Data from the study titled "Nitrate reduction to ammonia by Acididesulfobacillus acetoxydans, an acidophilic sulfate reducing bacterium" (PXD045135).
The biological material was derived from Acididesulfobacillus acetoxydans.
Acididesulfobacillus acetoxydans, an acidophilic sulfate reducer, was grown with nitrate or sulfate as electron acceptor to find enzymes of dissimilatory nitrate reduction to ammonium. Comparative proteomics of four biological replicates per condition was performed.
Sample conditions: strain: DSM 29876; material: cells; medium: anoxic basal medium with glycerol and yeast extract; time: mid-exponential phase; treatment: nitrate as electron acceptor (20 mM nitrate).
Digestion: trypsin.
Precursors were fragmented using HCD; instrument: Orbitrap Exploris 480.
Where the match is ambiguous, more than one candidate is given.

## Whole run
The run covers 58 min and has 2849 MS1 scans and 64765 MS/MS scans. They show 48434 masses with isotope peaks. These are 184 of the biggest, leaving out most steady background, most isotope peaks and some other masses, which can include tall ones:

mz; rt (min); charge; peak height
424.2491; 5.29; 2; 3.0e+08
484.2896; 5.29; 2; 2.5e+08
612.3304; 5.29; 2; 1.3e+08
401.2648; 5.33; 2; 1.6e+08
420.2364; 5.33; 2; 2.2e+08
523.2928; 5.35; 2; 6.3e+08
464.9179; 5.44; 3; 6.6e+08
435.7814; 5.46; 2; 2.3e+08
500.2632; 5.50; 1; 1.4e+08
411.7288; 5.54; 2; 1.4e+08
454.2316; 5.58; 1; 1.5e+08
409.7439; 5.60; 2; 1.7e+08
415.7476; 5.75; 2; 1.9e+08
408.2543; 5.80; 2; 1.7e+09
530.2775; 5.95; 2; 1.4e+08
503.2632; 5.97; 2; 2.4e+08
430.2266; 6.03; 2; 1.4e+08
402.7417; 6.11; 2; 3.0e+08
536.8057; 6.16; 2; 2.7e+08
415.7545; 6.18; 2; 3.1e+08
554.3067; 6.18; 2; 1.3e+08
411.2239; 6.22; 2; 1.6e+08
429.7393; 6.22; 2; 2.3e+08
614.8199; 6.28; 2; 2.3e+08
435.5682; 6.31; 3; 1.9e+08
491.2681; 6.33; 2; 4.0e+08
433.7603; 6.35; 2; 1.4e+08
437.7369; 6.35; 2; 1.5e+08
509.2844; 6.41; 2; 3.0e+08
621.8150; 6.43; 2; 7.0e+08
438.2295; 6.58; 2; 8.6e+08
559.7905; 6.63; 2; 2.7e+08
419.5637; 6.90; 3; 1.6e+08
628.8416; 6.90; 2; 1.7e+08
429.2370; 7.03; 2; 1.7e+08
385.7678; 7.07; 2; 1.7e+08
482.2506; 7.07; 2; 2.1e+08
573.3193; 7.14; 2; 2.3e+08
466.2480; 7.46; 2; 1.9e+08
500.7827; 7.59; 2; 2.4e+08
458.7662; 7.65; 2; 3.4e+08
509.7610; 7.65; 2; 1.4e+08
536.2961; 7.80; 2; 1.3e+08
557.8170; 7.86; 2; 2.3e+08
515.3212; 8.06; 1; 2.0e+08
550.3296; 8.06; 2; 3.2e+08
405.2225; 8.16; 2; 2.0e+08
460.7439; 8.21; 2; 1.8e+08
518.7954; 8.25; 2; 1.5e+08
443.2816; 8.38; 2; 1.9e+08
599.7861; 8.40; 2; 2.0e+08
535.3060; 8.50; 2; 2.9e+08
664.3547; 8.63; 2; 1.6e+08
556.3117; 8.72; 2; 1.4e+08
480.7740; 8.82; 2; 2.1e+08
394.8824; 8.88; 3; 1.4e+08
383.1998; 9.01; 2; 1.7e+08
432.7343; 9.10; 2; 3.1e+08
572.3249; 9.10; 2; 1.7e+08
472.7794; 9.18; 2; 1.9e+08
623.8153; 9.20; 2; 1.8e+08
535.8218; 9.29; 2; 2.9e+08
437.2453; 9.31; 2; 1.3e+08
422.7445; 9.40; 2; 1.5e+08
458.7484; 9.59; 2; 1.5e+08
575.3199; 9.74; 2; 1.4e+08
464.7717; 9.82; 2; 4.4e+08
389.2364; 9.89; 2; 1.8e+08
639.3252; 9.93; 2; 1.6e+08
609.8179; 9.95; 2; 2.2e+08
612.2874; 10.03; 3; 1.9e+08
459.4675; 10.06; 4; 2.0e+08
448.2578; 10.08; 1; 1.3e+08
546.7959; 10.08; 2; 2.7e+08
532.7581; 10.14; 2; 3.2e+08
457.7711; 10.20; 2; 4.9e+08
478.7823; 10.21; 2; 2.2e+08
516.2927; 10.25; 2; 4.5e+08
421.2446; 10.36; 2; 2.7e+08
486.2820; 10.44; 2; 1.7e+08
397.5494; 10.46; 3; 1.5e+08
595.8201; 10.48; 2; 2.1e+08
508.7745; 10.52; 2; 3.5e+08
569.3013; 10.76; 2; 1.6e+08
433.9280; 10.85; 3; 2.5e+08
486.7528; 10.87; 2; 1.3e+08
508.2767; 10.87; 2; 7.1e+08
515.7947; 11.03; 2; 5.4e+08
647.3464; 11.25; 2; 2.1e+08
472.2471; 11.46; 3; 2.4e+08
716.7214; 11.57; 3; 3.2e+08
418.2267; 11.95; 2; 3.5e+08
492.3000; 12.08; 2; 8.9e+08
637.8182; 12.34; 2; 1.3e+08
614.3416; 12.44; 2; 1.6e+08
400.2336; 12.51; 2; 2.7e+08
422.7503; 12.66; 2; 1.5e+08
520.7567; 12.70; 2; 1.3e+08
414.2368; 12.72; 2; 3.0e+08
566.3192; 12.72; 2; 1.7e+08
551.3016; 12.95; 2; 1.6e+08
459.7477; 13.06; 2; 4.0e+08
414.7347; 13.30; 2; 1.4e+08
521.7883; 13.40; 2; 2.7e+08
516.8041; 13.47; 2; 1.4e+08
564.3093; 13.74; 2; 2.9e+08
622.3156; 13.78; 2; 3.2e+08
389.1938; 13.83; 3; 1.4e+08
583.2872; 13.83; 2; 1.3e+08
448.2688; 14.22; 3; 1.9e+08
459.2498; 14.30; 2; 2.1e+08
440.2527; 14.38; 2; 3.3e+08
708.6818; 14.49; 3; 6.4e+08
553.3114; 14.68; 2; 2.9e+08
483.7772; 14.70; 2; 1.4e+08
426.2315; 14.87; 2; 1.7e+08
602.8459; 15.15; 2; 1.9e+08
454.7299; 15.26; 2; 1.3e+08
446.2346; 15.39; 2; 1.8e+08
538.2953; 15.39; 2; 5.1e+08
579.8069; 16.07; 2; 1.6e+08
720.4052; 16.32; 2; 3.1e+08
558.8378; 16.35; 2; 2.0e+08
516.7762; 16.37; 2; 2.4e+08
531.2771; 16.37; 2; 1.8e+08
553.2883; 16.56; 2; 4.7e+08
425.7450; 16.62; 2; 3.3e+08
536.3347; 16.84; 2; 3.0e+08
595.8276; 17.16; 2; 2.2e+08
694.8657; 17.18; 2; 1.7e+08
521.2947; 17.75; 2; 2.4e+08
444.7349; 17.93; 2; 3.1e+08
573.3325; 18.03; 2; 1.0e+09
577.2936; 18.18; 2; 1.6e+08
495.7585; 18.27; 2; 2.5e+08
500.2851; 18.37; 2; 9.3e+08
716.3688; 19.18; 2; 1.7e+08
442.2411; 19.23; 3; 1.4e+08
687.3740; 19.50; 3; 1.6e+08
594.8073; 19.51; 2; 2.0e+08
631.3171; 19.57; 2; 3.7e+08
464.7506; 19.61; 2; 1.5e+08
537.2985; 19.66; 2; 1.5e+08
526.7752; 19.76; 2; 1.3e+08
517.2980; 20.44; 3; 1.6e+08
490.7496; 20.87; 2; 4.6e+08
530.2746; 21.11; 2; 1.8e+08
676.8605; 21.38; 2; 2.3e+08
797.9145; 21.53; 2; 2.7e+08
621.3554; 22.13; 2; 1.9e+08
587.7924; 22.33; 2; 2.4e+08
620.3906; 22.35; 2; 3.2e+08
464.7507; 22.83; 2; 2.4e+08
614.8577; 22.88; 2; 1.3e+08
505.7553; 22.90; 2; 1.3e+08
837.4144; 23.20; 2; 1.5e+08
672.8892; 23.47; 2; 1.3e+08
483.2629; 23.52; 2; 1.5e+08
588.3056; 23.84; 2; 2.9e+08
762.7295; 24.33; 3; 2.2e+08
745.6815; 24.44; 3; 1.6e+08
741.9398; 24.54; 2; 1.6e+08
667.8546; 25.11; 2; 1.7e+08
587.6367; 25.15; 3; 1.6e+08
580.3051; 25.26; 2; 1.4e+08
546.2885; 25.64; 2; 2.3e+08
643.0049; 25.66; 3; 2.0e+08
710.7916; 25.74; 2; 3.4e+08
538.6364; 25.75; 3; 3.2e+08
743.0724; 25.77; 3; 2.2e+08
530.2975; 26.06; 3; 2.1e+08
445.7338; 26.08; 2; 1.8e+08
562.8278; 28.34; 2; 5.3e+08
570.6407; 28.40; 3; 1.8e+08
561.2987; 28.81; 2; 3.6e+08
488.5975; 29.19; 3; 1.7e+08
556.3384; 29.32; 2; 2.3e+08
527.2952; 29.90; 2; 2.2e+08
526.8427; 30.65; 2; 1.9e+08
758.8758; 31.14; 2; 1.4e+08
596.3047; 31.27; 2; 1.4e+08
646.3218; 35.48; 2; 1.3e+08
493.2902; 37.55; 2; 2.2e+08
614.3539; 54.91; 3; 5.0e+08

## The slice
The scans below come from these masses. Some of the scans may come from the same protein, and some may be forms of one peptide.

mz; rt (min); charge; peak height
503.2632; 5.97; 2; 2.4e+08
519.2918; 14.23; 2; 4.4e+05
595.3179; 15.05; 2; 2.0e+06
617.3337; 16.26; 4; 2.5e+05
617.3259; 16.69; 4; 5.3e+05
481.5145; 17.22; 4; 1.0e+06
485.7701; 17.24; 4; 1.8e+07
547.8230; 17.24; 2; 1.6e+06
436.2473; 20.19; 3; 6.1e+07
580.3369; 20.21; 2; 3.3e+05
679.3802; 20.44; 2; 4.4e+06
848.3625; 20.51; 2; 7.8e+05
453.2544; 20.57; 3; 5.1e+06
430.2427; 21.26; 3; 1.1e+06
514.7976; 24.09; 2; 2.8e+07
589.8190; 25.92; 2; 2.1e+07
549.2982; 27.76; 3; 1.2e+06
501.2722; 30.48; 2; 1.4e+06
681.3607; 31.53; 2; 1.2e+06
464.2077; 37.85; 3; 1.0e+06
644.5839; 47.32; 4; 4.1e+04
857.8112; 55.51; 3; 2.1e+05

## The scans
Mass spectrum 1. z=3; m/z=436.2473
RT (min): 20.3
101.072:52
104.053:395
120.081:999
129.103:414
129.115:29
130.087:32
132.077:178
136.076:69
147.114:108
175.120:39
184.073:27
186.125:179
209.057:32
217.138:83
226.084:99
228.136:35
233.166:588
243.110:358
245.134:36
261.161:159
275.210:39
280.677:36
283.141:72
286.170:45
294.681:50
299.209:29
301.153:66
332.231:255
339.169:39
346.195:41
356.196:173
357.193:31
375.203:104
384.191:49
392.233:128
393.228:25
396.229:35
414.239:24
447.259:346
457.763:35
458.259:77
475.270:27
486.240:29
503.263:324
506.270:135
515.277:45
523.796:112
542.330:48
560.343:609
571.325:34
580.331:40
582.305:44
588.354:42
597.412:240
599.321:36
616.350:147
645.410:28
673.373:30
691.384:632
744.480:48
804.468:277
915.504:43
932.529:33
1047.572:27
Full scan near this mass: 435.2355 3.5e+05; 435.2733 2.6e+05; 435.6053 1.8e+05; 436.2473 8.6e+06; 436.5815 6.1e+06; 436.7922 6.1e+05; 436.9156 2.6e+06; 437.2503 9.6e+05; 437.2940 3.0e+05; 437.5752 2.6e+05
Annotated peaks:
- imm Q, 101.072
- imm M, 104.053
- imm F, 120.081
- y1-H2O, 129.103
- y1-NH3, 130.087
- y1, 147.114
- int GK, 186.125
- int IM-CO, 217.138
- int IN, 228.136
- a2, 233.166
- int NQ, 243.110
- int IM, 245.134
- b2, 261.161
- y2, 275.210
- y5++, 280.677
- int DGK, 301.153
- y3, 332.231
- y6++, 346.195
- int INQ, 356.196
- b3-H2O, 357.193
- b3, 375.203
- int LDGK, 414.239
- y4, 447.259
- y8-H2O++, 457.763
- y8-NH3++, 458.259
- a4, 475.270
- b4-NH3, 486.240
- b4, 503.263
- y9-NH3++, 515.277
- y5-H2O, 542.330
- y5, 560.343
- y10-H2O++, 571.325
- y10++, 580.331
- a5, 588.354
- b5-NH3, 599.321
- b5, 616.350
- y6-H2O, 673.373
- y6, 691.384
- y7, 804.468
- y8-NH3, 915.504
- y8, 932.529
Candidate: FINQIMLDGKK (99%)
From: Small ribosomal subunit protein uS7 (rpsG, A0A8S0XVA0)

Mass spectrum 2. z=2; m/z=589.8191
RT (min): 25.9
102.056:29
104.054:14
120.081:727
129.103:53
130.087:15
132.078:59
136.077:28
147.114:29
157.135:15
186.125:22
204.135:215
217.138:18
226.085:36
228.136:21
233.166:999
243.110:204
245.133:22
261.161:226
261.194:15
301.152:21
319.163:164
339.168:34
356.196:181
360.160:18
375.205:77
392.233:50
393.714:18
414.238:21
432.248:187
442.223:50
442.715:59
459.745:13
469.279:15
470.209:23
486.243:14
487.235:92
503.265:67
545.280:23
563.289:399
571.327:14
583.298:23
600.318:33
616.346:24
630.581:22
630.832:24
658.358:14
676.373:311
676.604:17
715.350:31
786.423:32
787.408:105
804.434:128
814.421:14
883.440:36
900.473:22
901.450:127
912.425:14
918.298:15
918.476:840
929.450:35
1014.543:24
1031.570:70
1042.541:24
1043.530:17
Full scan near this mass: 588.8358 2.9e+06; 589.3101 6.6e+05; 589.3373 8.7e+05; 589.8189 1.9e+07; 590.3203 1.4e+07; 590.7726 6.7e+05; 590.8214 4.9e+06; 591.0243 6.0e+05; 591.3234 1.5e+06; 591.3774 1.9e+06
Against scan 1, this peptide measures about 128.10 Da lighter. Shared peaks include that scan's b2, b3, b4, b5 and y1. Moved by the same mass: scan 1's y3 to 204.135 (y2 here), y4 to 319.163 (y3 here), y5 to 432.248 (y4 here), y6 to 563.289 (y5 here), y7 to 676.373 (y6 here).
Annotated peaks:
- imm M, 104.054
- imm F, 120.081
- y1-H2O, 129.103
- y1-NH3, 130.087
- y1, 147.114
- y2-H2O, 186.125
- y2, 204.135
- int IM-CO, 217.138
- int IN, 228.136
- a2, 233.166
- int NQ, 243.110
- int IM, 245.133
- b2, 261.161
- y3-H2O, 301.152
- y3, 319.163
- int INQ, 356.196
- int MLD, 360.160
- b3, 375.205
- y7-H2O++, 393.714
- y4-H2O, 414.238
- y4, 432.248
- y8++, 459.745
- int INQI, 469.279
- int NQIM, 487.235
- b4, 503.265
- y5-H2O, 545.280
- y5, 563.289
- b5, 616.346
- y6-H2O, 658.358
- y6, 676.373
- y7-H2O, 786.423
- y7-NH3, 787.408
- y7, 804.434
- y8-H2O, 900.473
- y8-NH3, 901.450
- y8, 918.476
- y9-NH3, 1014.543
- y9, 1031.570
Candidate: FINQIMLDGK (99%)
From: Small ribosomal subunit protein uS7 (rpsG, A0A8S0XVA0)

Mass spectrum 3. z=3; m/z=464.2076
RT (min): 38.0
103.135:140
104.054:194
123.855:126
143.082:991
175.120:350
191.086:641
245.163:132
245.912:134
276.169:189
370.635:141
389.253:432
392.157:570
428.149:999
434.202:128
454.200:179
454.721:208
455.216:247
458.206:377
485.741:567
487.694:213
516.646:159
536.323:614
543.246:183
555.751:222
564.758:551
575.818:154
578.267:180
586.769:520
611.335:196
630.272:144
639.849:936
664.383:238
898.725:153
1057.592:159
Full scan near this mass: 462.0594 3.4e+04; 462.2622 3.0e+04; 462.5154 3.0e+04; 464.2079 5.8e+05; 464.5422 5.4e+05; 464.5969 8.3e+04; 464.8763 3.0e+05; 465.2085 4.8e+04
Annotated peaks:
- imm M, 104.054
- y1, 175.120
- a2, 191.086
- y2, 276.169
- y3, 389.253
- p-H2O+++, 458.206
- y8++, 485.741
- y4, 536.323
- y10++, 586.769
Candidate: SMSDPIADFLTR and a calcium ion in place of two protons (+37.947 Da), position not fixed by the fragments (90%)
From: Small ribosomal subunit protein uS8 (rpsH, A0A8S0Y202)

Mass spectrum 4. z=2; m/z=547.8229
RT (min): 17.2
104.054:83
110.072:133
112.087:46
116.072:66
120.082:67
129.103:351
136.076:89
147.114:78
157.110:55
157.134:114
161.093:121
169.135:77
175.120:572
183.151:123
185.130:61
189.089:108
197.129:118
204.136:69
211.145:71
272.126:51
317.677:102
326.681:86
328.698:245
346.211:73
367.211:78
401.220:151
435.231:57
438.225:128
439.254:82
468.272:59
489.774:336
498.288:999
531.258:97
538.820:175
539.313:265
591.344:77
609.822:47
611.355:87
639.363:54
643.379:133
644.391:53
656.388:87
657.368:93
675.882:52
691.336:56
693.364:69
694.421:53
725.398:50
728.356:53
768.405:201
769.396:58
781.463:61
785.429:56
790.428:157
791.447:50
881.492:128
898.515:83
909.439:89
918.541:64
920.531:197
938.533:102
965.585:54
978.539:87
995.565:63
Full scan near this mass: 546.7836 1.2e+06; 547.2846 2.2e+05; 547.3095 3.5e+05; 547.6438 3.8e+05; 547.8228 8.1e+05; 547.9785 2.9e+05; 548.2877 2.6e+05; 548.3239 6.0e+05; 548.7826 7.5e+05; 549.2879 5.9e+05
Annotated peaks:
- imm R-NH3, 112.087
- y1-H2O, 157.110
- a2, 169.135
- y1, 175.120
- int PI-CO, 183.151
- b2, 197.129
- int PI, 211.145
- y5++, 328.698
- y3, 401.220
- b4, 439.254
- y8-NH3++, 489.774
- y8++, 498.288
- p-H2O++, 538.820
- p-NH3++, 539.313
- y5-NH3, 639.363
- y5, 656.388
- b6, 694.421
- y6-NH3, 768.405
- y6, 785.429
- y7-NH3, 881.492
- y7, 898.515
- b8, 920.531
- y8-NH3, 978.539
- y8, 995.565
Candidate: VPIEVRPER (99%)
From: Small ribosomal subunit protein uS7 (rpsG, A0A8S0XVA0)

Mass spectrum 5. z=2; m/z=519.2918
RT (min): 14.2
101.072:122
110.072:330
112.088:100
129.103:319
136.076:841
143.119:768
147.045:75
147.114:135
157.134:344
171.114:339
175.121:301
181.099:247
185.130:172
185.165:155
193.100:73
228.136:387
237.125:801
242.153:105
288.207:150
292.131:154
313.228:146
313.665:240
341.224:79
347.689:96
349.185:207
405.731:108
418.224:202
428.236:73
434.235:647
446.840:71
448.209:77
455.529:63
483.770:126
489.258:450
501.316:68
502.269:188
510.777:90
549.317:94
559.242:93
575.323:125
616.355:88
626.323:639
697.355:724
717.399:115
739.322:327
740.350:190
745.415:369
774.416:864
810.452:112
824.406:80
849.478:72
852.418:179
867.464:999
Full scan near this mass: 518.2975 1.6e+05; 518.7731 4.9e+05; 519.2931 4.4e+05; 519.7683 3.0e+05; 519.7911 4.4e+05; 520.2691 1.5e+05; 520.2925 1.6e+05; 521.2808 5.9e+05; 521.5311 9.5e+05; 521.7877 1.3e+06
Annotated peaks:
- imm H, 110.072
- imm R-NH3, 112.088
- a2, 143.119
- int LA-CO, 157.134
- b2, 171.114
- y1, 175.121
- int LA, 185.130
- b3, 228.136
- int GLA, 242.153
- a4, 313.228
- y5++, 313.665
- b4, 341.224
- y6++, 349.185
- y7++, 405.731
- y3, 418.224
- y8++, 434.235
- y9++, 483.770
- y4, 489.258
- p-NH3++, 510.777
- b6, 549.317
- y5, 626.323
- y6, 697.355
- y7, 810.452
- y8, 867.464
Candidate: AVGLAHAGWR (99%)
From: Purine nucleoside phosphorylase (DEACI_0178, A0A8S0Y068)

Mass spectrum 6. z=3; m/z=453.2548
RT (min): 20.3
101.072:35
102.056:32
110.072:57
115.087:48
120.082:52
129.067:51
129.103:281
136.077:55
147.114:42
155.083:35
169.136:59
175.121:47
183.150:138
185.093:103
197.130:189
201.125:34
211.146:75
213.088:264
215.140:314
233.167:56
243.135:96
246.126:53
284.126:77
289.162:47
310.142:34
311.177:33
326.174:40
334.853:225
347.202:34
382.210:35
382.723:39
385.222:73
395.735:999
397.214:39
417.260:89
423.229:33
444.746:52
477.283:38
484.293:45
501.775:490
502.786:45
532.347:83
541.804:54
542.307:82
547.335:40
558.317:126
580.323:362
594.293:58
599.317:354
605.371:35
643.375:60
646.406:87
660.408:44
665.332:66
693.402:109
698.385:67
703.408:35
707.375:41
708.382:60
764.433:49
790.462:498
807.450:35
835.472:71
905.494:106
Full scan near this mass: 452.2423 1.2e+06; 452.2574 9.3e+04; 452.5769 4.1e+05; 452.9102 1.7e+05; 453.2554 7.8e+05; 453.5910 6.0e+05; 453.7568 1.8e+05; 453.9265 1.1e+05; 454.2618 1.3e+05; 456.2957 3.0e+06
Annotated peaks:
- a1, 102.056
- imm Y, 136.077
- y1, 175.121
- int LP-CO, 183.150
- int PD-CO, 185.093
- int LP, 211.146
- int PD, 213.088
- a2, 215.140
- b2, 243.135
- y2, 289.162
- int PDP, 310.142
- int LPD, 326.174
- y8+++, 334.853
- y6++, 395.735
- y3, 417.260
- int LPDP, 423.229
- y8++, 501.775
- y9++, 558.317
- y4, 580.323
- y5, 693.402
- y6, 790.462
- y7, 905.494
Candidate: EILPDPIYKNR (99%)
From: Small ribosomal subunit protein uS7 (rpsG, A0A8S0XVA0)

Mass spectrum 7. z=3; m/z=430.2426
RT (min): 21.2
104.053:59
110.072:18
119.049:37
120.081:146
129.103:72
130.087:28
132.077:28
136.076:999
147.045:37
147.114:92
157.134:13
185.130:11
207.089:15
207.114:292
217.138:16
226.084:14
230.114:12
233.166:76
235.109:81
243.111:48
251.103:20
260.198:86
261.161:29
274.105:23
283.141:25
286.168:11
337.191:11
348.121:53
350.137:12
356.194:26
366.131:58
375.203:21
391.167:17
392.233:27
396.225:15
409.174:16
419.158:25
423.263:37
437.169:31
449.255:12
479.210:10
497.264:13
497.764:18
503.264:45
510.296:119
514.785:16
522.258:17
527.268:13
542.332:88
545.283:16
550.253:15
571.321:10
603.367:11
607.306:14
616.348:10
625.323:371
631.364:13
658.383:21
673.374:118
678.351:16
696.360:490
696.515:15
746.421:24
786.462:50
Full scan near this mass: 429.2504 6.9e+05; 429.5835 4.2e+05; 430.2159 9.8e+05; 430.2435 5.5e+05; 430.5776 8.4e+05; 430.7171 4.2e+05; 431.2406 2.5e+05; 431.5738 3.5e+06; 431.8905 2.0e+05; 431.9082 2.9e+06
Against scan 1, this peptide measures about 18.01 Da lighter. The peaks in common include scan 1's b2, b3, b4, b5 and y1. Moved by the same mass, divided by the ion's charge: that scan's y5 to 542.332, y6 to 673.374, y6++ to 337.191, y7 to 786.462, y10++ to 571.321.
Annotated peaks:
- imm M, 104.053
- imm F, 120.081
- y1-H2O, 129.103
- y1-NH3, 130.087
- y1, 147.114
- a2, 233.166
- b2, 261.161
- y6++, 337.191
- b3, 375.203
- b4, 503.264
- y9++, 514.785
- y5, 542.332
- y10++, 571.321
- b5, 616.348
- y6, 673.374
- y7, 786.462
Candidate: FINQIMLD(-18.01)GKK (85%)
From: Small ribosomal subunit protein uS7 (rpsG, A0A8S0XVA0)

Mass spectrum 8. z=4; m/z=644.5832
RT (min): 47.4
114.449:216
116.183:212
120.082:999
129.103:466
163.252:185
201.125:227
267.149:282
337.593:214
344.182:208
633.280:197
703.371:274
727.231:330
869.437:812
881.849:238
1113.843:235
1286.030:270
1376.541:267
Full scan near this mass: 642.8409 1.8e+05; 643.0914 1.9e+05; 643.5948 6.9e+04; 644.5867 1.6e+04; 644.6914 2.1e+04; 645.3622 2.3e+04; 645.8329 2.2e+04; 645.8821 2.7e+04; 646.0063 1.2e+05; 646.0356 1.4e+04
Annotated peaks: -
Candidate: no reliable match

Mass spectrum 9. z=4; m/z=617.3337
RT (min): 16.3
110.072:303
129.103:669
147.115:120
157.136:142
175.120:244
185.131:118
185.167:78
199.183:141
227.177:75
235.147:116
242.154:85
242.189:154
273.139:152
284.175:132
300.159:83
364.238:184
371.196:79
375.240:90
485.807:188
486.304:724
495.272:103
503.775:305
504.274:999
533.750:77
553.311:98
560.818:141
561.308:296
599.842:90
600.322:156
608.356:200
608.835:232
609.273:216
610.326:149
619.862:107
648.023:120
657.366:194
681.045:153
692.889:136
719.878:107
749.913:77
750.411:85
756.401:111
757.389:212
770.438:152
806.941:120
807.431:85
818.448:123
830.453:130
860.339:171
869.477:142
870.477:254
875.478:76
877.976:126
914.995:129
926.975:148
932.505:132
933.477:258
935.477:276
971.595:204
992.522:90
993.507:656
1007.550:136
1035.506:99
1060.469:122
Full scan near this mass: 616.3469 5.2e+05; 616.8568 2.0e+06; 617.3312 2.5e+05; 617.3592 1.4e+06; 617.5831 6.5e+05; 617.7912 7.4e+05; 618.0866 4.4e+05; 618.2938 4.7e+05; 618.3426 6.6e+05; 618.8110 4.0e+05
Annotated peaks:
- imm H, 110.072
- y1-H2O, 129.103
- y1, 147.115
- a2, 157.136
- b2, 185.131
- b3, 242.154
- y2, 284.175
- b4, 371.196
- y11-H2O++, 619.862
- y12++, 657.366
- y13++, 692.889
- y14++, 749.913
- y14++ isotope, 750.411
- y6, 757.389
- y15++, 806.941
- y17++, 877.976
- y18-NH3++, 926.975
- y18++, 935.477
Candidate: LAGELLDAANNAGGSVKKKEDTHK (90%)
From: Small ribosomal subunit protein uS7 (rpsG, A0A8S0XVA0)

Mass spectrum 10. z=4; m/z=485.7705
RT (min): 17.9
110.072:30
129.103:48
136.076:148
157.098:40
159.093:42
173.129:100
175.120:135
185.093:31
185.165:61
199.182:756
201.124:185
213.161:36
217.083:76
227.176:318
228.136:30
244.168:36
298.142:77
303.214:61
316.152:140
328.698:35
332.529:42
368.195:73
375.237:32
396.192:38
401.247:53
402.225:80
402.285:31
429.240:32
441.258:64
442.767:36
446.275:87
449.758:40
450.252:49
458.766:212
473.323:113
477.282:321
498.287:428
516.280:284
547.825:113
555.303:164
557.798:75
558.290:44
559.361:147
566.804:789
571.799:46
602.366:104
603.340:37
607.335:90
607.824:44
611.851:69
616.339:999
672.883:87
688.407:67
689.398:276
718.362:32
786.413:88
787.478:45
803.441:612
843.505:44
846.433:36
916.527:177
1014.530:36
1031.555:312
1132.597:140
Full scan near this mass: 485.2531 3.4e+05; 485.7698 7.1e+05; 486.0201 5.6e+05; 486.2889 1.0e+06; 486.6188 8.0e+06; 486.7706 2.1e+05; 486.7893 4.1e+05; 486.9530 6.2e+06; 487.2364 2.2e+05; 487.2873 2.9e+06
Against scan 4, the neutral mass is about 845.42 Da heavier. The two peak together, so the shorter may have broken off the longer in the ion source. Shared peaks include scan 4's y1, y5++ and y8++.
Annotated peaks:
- imm Y, 136.076
- y1, 175.120
- y5++, 328.698
- y8+++, 332.529
- b5, 441.258
- y7++, 449.758
- y8++, 498.287
- y9++, 547.825
- b6, 555.303
- y10-NH3++, 603.340
- y10++, 611.851
- b7, 718.362
- b8, 846.433
Candidate: RVGGANYQVPIEVRPER (90%)
From: Small ribosomal subunit protein uS7 (rpsG, A0A8S0XVA0)
Probable co-eluting peptide: LIVTDINSEAVKR [z=3] - b2 227.176, y2 303.214, y3 402.285, y4 473.323, y5 602.366, y6 689.398, y7 803.441, y8 916.527, y9 1031.555, y10 1132.597

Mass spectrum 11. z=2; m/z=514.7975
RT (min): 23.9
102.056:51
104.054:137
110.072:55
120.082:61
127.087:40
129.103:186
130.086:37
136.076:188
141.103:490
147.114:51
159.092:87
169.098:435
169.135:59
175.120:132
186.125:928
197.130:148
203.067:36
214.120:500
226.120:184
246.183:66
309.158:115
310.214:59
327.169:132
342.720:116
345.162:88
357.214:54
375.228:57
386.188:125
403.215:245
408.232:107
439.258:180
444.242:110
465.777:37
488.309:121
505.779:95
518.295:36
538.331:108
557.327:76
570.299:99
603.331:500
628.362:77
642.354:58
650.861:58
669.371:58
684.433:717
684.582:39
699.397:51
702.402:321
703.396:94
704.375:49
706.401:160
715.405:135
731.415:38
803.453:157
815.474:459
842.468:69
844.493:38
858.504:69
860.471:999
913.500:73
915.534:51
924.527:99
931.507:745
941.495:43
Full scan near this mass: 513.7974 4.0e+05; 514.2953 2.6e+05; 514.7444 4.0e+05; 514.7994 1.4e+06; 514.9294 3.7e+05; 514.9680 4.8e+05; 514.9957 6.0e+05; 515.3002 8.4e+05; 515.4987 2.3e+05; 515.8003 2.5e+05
Annotated peaks:
- imm E, 102.056
- imm M, 104.054
- y1-H2O, 129.103
- y1-NH3, 130.086
- y1, 147.114
- a2, 186.125
- b2, 214.120
- y2, 246.183
- int PVL, 310.214
- y6++, 342.720
- b3, 345.162
- y3-H2O, 357.214
- y3, 375.228
- int PVLE, 439.258
- y4, 488.309
- y6, 684.433
- y7, 815.474
Candidate: NVMPVLEVK (99%)
From: Small ribosomal subunit protein uS7 (rpsG, A0A8S0XVA0)
Probable co-eluting peptide: RVGMIAAIERGEKI [z=3] - b4 444.242, b5 557.327, b6 628.362, b7 699.397, y7 844.493, y8 915.534

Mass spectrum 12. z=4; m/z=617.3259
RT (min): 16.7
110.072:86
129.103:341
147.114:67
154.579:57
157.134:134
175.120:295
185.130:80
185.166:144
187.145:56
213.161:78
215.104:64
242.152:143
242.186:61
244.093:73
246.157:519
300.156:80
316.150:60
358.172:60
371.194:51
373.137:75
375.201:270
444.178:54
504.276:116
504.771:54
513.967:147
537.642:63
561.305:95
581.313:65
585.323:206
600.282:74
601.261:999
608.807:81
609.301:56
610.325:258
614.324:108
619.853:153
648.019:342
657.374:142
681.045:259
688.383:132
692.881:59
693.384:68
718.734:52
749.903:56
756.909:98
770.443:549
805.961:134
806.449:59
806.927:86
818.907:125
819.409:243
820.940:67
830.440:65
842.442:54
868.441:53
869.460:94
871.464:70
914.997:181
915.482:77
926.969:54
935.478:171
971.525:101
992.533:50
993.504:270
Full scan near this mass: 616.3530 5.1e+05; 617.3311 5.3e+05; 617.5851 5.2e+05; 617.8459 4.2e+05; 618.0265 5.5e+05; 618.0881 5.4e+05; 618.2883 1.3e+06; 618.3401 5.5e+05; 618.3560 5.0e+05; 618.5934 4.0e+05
The same precursor as scan 9 and at about the same time. Recurring here: scan 9's b3, b4, y1, y12++, y13++, y14++, y15++ and y18++.
Annotated peaks:
- imm H, 110.072
- y1-H2O, 129.103
- y1, 147.114
- a2, 157.134
- b2, 185.130
- b3, 242.152
- b4, 371.194
- y11-H2O++, 619.853
- y12++, 657.374
- y13++, 692.881
- y13++ isotope, 693.384
- y14++, 749.903
- y15++, 806.927
- y16++, 842.442
- y7-NH3, 868.441
- y17-NH3++, 869.460
- y18-NH3++, 926.969
- y18++, 935.478
Candidate: LAGELLDAANNAGGSVKKKEDTHK (90%)
From: Small ribosomal subunit protein uS7 (rpsG, A0A8S0XVA0)

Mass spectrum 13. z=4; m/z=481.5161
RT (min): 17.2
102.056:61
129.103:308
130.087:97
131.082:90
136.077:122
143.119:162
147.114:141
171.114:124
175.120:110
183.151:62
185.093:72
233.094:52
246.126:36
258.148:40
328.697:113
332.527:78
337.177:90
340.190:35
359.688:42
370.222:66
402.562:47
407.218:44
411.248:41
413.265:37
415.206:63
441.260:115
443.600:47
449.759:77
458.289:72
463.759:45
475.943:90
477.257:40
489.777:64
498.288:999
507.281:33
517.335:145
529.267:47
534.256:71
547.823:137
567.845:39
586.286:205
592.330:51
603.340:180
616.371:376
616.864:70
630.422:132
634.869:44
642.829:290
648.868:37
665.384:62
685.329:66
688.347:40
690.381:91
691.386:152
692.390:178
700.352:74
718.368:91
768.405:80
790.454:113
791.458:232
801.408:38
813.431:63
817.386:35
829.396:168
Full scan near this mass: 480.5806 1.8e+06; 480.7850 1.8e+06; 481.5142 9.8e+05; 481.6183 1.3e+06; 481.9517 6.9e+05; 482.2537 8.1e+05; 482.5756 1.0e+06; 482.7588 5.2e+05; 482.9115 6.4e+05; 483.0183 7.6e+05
Relative to scan 10, the neutral mass is about 17.02 Da lighter. The peaks in common include that scan's b5, b7, y1, y5++, y7++, y8++, y8+++ and y9++. Moved by the same mass, divided by the ion's charge: scan 10's b8 to 829.396, y10++ to 603.340.
Annotated peaks:
- imm E, 102.056
- imm Y, 136.077
- y1, 175.120
- y5++, 328.697
- y8+++, 332.527
- int PIE, 340.190
- b7++, 359.688
- b4, 370.222
- y10+++, 402.562
- a5, 413.265
- b8++, 415.206
- b5, 441.260
- y7++, 449.759
- p-NH3++++, 477.257
- y8-NH3++, 489.777
- y8++, 498.288
- y9++, 547.823
- y10++, 603.340
- b7-H2O, 700.352
- b7, 718.368
- y6-NH3, 768.405
- a8, 801.408
- b8, 829.396
Candidate: RVGGANYQ(-17.03)VPIEVRPER (90%)
From: Small ribosomal subunit protein uS7 (rpsG, A0A8S0XVA0)

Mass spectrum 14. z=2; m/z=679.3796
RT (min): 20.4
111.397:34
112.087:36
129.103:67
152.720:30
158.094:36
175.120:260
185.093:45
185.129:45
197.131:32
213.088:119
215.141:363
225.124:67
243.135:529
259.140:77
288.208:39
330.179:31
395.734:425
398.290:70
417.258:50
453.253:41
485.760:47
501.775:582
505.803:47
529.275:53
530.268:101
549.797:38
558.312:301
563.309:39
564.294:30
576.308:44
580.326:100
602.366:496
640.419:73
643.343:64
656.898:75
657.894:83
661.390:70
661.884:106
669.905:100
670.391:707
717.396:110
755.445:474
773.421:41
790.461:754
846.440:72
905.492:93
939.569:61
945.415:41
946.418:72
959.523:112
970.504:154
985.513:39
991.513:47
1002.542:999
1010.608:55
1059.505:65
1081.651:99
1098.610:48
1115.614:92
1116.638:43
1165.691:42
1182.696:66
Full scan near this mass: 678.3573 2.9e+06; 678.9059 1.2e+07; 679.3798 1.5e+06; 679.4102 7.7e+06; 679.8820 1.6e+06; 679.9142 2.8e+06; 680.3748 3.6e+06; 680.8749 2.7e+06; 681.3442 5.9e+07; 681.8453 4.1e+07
The same neutral mass as scan 6, in a different charge state and at about the same time. Recurring here: scan 6's y1, y3, y4, y6, y6++, y7, y8++ and y9++.
Annotated peaks:
- imm R-NH3, 112.087
- y1-NH3, 158.094
- y1, 175.120
- int PD-CO, 185.093
- int PD, 213.088
- a2, 215.141
- b2-H2O, 225.124
- b2, 243.135
- y6++, 395.734
- y3, 417.258
- y7++, 453.253
- y8++, 501.775
- y9++, 558.312
- y4, 580.326
- y6, 790.461
- y7, 905.492
- y8-NH3, 985.513
- y8, 1002.542
- y9-NH3, 1098.610
Candidate: EILPDPIYKNR (99%)
From: Small ribosomal subunit protein uS7 (rpsG, A0A8S0XVA0)
Probable co-eluting peptide: KLRIEDALAATR [z=2] - b3 398.290, y6 602.366, b5 640.419, y7 717.396, b6 755.445, y8 846.440, b8 939.569, y9 959.523, b9 1010.608, b11 1182.696

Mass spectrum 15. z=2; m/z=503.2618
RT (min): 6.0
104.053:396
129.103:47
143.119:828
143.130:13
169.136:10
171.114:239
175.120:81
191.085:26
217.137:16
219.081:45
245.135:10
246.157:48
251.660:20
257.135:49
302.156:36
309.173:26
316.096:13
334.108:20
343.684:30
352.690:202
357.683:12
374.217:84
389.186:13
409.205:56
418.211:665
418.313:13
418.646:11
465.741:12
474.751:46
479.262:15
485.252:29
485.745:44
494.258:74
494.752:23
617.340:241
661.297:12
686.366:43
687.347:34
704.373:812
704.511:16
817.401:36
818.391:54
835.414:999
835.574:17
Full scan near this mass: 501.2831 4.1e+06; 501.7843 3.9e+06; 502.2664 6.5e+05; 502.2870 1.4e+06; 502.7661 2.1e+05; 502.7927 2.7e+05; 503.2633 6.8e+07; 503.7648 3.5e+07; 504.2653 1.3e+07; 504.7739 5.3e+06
Annotated peaks:
- imm M, 104.053
- a2, 143.119
- b2, 171.114
- y1, 175.120
- int MS-CO, 191.085
- int IM-CO, 217.137
- int MS, 219.081
- int IM, 245.135
- y2, 246.157
- y4++, 251.660
- b3, 302.156
- y5++, 309.173
- int MSD-H2O, 316.096
- int MSD, 334.108
- y6-H2O++, 343.684
- y6++, 352.690
- y3, 374.217
- b4, 389.186
- y7-H2O++, 409.205
- y7++, 418.211
- y8++, 474.751
- p-H2O++, 494.258
- p-NH3++, 494.752
- y5, 617.340
- y6-H2O, 686.366
- y6-NH3, 687.347
- y6, 704.373
- y7-H2O, 817.401
- y7-NH3, 818.391
- y7, 835.414
Candidate: GIMSDKQAR (99%)
From: Small ribosomal subunit protein uS8 (rpsH, A0A8S0Y202)

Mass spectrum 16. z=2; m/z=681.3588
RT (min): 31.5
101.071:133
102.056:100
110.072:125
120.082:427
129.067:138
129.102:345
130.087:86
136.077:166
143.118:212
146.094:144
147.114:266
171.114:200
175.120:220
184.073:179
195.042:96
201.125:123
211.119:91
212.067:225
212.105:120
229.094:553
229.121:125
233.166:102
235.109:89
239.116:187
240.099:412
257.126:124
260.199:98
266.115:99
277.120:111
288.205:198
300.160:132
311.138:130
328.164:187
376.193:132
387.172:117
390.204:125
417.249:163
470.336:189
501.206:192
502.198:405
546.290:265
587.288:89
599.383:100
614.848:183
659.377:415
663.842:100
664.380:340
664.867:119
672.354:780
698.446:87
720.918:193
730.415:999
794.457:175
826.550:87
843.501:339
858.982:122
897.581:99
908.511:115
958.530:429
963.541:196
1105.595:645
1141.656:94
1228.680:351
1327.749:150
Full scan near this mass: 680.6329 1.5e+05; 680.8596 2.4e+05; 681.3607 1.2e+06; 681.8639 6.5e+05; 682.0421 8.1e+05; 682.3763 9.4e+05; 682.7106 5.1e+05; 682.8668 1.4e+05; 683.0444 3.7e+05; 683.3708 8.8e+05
Annotated peaks:
- a1, 101.071
- imm E, 102.056
- imm F, 120.082
- y1, 175.120
- int DI-CO, 201.125
- int DI, 229.121
- b2-H2O, 239.116
- b2-NH3, 240.099
- b2, 257.126
- y2, 288.205
- int DIA, 300.160
- b3-NH3, 387.172
- y3, 417.249
- b4-NH3, 502.198
- y4, 546.290
- y5, 659.377
- p-H2O++, 672.354
- y6, 730.415
- y7, 843.501
- y8, 958.530
- y9, 1105.595
Candidate: QQFDIALEELR (99%)
From: Phosphate-specific transport system accessory protein PhoU (DEACI_2456, A0A8S0XXJ1)
Probable co-eluting peptide: NNVEFLVSDEAKVEPLIK [z=3] - y1 147.114, b2 229.094, y2 260.199, b3 328.164, y4 470.336, y5 599.383, y6 698.446, y7 826.550, y8 897.581, y10 1141.656, y11 1228.680, y12 1327.749

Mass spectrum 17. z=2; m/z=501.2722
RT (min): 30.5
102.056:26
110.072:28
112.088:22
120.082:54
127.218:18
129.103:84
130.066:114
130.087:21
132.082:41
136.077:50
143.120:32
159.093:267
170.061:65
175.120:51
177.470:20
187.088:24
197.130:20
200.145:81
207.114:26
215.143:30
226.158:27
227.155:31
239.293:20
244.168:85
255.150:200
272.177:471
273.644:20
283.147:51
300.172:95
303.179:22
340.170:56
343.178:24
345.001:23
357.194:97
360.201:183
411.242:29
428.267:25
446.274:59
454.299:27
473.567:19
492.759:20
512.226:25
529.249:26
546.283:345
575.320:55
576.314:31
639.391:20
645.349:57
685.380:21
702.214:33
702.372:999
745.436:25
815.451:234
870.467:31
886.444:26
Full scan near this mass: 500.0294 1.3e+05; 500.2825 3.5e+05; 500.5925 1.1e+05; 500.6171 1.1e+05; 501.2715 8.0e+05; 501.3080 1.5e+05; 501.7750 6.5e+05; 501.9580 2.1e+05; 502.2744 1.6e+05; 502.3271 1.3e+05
Annotated peaks:
- imm R-NH3, 112.088
- imm W, 159.093
- y1, 175.120
- a2, 272.177
- y5++, 273.644
- b2, 300.172
- y3, 303.179
- y4-NH3, 343.178
- b3, 357.194
- y4, 360.201
- p-NH3++, 492.759
- y5-NH3, 529.249
- y5, 546.283
- y6, 645.349
- y7, 702.372
- y8, 815.451
Candidate: WLGVWGAGR (99%)
From: Purine nucleoside phosphorylase (DEACI_0178, A0A8S0Y068)

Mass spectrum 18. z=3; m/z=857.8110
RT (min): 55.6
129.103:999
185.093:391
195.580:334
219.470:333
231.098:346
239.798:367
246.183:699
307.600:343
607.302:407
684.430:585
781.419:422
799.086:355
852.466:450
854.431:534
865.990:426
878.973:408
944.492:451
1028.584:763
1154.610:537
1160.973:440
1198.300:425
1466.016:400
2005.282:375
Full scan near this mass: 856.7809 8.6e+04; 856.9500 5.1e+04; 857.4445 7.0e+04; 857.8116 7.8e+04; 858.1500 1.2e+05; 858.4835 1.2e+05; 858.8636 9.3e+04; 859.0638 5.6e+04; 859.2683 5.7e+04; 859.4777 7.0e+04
Annotated peaks:
- y1-H2O, 129.103
- int ET, 231.098
- y2, 246.183
- b11-H2O++, 607.302
- y6, 684.430
- b8, 854.431
- b16++, 878.973
- b17++, 944.492
- y9, 1028.584
- b21-H2O++, 1154.610
Candidate: TGRDPVEVFETALKNVMPVLEVK (60%)
From: Small ribosomal subunit protein uS7 (rpsG, A0A8S0XVA0), if the peptide is right

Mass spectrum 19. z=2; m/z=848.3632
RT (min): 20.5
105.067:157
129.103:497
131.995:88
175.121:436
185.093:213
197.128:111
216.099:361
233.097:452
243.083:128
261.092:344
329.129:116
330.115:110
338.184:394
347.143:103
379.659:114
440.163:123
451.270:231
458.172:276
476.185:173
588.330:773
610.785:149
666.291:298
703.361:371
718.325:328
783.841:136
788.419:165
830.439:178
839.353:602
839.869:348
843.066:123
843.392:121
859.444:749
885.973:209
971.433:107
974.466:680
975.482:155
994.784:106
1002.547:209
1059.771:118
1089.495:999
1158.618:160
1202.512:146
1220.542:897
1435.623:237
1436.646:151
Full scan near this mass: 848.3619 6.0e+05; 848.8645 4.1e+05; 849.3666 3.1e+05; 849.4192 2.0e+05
Annotated peaks:
- y1, 175.121
- int SQ, 216.099
- a2, 233.097
- b2-H2O, 243.083
- b2, 261.092
- int MSQ-H2O, 329.129
- b3-H2O, 330.115
- y2, 338.184
- int MSQ, 347.143
- y3, 451.270
- b4-H2O, 458.172
- b4, 476.185
- y4, 588.330
- y10++, 610.785
- y11-NH3++, 666.291
- y5, 703.361
- y12++, 718.325
- y13++, 783.841
- p-H2O++, 839.353
- y7, 859.444
- y8, 974.466
- y9, 1089.495
- y10-H2O, 1202.512
- y10, 1220.542
- y12, 1435.623
Candidate: EMSQMDDGVDHLYR (99%)
From: Phosphate-specific transport system accessory protein PhoU (DEACI_2456, A0A8S0XXJ1)

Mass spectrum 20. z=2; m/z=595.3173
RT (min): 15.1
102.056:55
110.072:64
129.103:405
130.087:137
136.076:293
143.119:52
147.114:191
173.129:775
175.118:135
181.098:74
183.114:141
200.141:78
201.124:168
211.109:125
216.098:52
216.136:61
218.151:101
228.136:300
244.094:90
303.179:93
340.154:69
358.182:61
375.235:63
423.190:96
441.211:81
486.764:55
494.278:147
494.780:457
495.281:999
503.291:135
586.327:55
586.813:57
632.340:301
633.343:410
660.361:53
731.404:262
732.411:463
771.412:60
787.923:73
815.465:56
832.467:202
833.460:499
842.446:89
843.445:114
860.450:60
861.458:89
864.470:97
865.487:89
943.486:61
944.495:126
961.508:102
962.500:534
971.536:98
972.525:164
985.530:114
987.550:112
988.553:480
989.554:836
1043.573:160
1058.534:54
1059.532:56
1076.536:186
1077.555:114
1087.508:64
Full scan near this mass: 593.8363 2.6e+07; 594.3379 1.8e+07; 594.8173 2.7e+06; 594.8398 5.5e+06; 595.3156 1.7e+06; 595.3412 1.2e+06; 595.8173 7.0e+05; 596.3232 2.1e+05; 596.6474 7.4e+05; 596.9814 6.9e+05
Annotated peaks: -
Candidate: not identified

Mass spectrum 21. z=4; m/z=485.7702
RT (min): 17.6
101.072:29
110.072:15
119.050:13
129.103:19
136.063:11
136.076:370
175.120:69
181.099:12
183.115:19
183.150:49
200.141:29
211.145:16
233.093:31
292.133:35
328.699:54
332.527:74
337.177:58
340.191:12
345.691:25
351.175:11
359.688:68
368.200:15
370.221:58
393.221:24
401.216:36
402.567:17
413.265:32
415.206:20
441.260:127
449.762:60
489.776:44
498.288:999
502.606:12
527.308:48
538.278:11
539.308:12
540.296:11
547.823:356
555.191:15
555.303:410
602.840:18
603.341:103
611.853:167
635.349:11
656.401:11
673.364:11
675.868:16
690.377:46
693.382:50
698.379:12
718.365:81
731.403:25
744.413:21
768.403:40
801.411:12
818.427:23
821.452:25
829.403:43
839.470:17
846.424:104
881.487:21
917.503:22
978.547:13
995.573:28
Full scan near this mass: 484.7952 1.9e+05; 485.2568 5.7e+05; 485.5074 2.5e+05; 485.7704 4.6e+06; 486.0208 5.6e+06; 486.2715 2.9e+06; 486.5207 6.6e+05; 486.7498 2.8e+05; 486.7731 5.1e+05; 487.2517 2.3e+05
The same precursor as scan 10 and at about the same time. The peaks in common include scan 10's b8, y1, y5++, y7++, y8++, y8+++, y9++ and y10++.
Annotated peaks:
- imm Q, 101.072
- imm Y, 136.076
- y1, 175.120
- int PI-CO, 183.150
- int PI, 211.145
- int YQ, 292.133
- y5++, 328.699
- y8+++, 332.527
- int PIE, 340.191
- b7-NH3++, 351.175
- b7++, 359.688
- b4, 370.221
- y6++, 393.221
- y3, 401.216
- a5, 413.265
- b8-NH3++, 415.206
- b5, 441.260
- y7++, 449.762
- y8-NH3++, 489.776
- y8++, 498.288
- a6, 527.308
- b6-NH3, 538.278
- y4-H2O, 539.308
- y4-NH3, 540.296
- y9++, 547.823
- b6, 555.303
- y10-H2O++, 602.840
- y10-NH3++, 603.341
- y10++, 611.853
- a7, 690.377
- y11++, 693.382
- b7, 718.365
- y6-NH3, 768.403
- a8, 818.427
- b8-NH3, 829.403
- b8, 846.424
- y7-NH3, 881.487
- y8-NH3, 978.547
- y8, 995.573
Candidate: RVGGANYQVPIEVRPER (99%)
From: Small ribosomal subunit protein uS7 (rpsG, A0A8S0XVA0)

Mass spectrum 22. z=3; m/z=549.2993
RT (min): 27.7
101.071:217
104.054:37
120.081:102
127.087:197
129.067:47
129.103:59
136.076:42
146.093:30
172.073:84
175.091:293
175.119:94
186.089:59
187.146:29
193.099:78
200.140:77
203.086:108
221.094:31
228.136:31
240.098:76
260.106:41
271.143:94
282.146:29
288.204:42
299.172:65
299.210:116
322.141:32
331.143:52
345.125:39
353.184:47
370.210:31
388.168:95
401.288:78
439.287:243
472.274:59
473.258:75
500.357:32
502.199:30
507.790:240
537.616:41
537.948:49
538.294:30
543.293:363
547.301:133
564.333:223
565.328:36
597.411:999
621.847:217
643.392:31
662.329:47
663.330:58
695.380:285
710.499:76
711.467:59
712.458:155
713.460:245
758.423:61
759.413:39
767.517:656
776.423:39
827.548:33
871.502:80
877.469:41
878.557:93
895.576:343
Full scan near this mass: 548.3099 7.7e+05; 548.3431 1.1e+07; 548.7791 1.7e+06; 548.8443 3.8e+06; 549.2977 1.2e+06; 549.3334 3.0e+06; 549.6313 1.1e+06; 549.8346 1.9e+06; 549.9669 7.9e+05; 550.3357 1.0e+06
Annotated peaks:
- a1, 101.071
- imm F, 120.081
- y1, 175.119
- b2-NH3, 240.098
- y7++, 472.274
- b4-NH3, 502.199
- y8++, 507.790
- p-H2O+++, 543.293
- y9++, 564.333
- y10++, 621.847
- y11++, 695.380
- y12++, 759.413
Candidate: QQFDIALEELRQR (99%)
From: Phosphate-specific transport system accessory protein PhoU (DEACI_2456, A0A8S0XXJ1)
Probable co-eluting peptide: AMQGLPVIIR [z=2] - b2 203.086, y2 288.204, b3 331.143, b4 388.168, y3 401.288, y4 500.357, y5 597.411, y6 710.499, y7 767.517, y8 895.576

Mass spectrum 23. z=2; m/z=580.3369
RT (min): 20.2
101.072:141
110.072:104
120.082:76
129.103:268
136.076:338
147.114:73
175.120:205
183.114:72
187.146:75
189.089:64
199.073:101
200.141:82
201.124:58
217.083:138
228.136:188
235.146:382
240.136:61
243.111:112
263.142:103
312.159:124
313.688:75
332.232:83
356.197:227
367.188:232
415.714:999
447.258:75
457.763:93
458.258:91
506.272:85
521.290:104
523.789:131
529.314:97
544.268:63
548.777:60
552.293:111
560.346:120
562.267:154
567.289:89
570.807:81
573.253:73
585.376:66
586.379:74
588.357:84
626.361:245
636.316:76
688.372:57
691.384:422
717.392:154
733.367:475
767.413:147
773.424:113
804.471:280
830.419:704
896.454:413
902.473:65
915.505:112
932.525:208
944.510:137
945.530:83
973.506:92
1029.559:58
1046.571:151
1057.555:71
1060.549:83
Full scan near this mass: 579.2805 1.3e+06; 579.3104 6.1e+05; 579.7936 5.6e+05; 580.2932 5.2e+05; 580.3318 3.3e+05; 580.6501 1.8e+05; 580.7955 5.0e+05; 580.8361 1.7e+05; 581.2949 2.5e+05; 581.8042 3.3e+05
Relative to scan 1, the neutral mass is about 147.06 Da lighter. The peaks in common include that scan's y1, y3, y4, y5, y6, y7 and y8. Shifted by that mass: that scan's b3 to 228.136 (b2 here), b4 to 356.197 (b3 here).
Annotated peaks:
- imm Q, 101.072
- y1-H2O, 129.103
- y1, 147.114
- a2, 200.141
- b2, 228.136
- y3, 332.232
- b3, 356.197
- y4, 447.258
- y8-H2O++, 457.763
- y8-NH3++, 458.258
- y9++, 523.789
- y5, 560.346
- y6, 691.384
- y7, 804.471
- y8-NH3, 915.505
- y8, 932.525
- y9-NH3, 1029.559
- y9, 1046.571
Candidate: INQIMLDGKK (90%)
From: Small ribosomal subunit protein uS7 (rpsG, A0A8S0XVA0)

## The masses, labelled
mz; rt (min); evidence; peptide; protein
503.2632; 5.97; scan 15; GIMSDKQAR; rpsH
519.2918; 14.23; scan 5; AVGLAHAGWR; Purine nucleoside phosphorylase (A0A8S0Y068)
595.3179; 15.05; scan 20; not assigned; -
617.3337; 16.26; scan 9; LAGELLDAANNAGGSVKKKEDTHK; rpsG
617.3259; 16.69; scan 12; LAGELLDAANNAGGSVKKKEDTHK; rpsG
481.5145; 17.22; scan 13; RVGGANYQ(-17.03)VPIEVRPER; rpsG
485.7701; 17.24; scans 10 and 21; RVGGANYQVPIEVRPER; rpsG
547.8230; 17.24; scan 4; VPIEVRPER; rpsG
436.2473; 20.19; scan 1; FINQIMLDGKK; rpsG
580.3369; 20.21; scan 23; INQIMLDGKK; rpsG
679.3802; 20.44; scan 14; EILPDPIYKNR; rpsG
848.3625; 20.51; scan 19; EMSQMDDGVDHLYR; Phosphate-specific transport system accessory protein PhoU (A0A8S0XXJ1)
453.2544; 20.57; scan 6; EILPDPIYKNR; rpsG
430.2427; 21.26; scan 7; FINQIMLD(-18.01)GKK; rpsG
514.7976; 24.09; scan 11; NVMPVLEVK; rpsG
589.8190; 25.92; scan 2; FINQIMLDGK; rpsG
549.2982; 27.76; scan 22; QQFDIALEELRQR; Phosphate-specific transport system accessory protein PhoU (A0A8S0XXJ1)
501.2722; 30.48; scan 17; WLGVWGAGR; Purine nucleoside phosphorylase (A0A8S0Y068)
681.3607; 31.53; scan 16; QQFDIALEELR; Phosphate-specific transport system accessory protein PhoU (A0A8S0XXJ1)
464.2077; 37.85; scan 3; SMSDPIADFLTR + a calcium ion in place of two protons (+37.947 Da) (site open); rpsH
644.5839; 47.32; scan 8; not assigned; -
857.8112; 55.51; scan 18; TGRDPVEVFETALKNVMPVLEVK (uncertain); rpsG, if the peptide is right

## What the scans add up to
- Scans 1, 2, 4, 6, 7, 9, 10, 11, 12, 13, 14, 21 and 23: 8 peptides of Small ribosomal subunit protein uS7 (rpsG, A0A8S0XVA0). These scans cover residues 11-21, 26-36, 68-76, 79-95 and 120-143 of its 156 residues. Scan 18 may belong here too.
- Scans 3 and 15: 2 peptides of Small ribosomal subunit protein uS8 (rpsH, A0A8S0Y202). These scans cover residues 2-13 and 111-119 of its 132 residues.
- Scans 5 and 17: 2 peptides of Purine nucleoside phosphorylase (DEACI_0178, A0A8S0Y068). These scans cover residues 61-69 and 135-144 of its 271 residues.
- Scans 16, 19 and 22: 3 peptides of Phosphate-specific transport system accessory protein PhoU (DEACI_2456, A0A8S0XXJ1). These scans cover residues 5-17 and 149-162 of its 219 residues.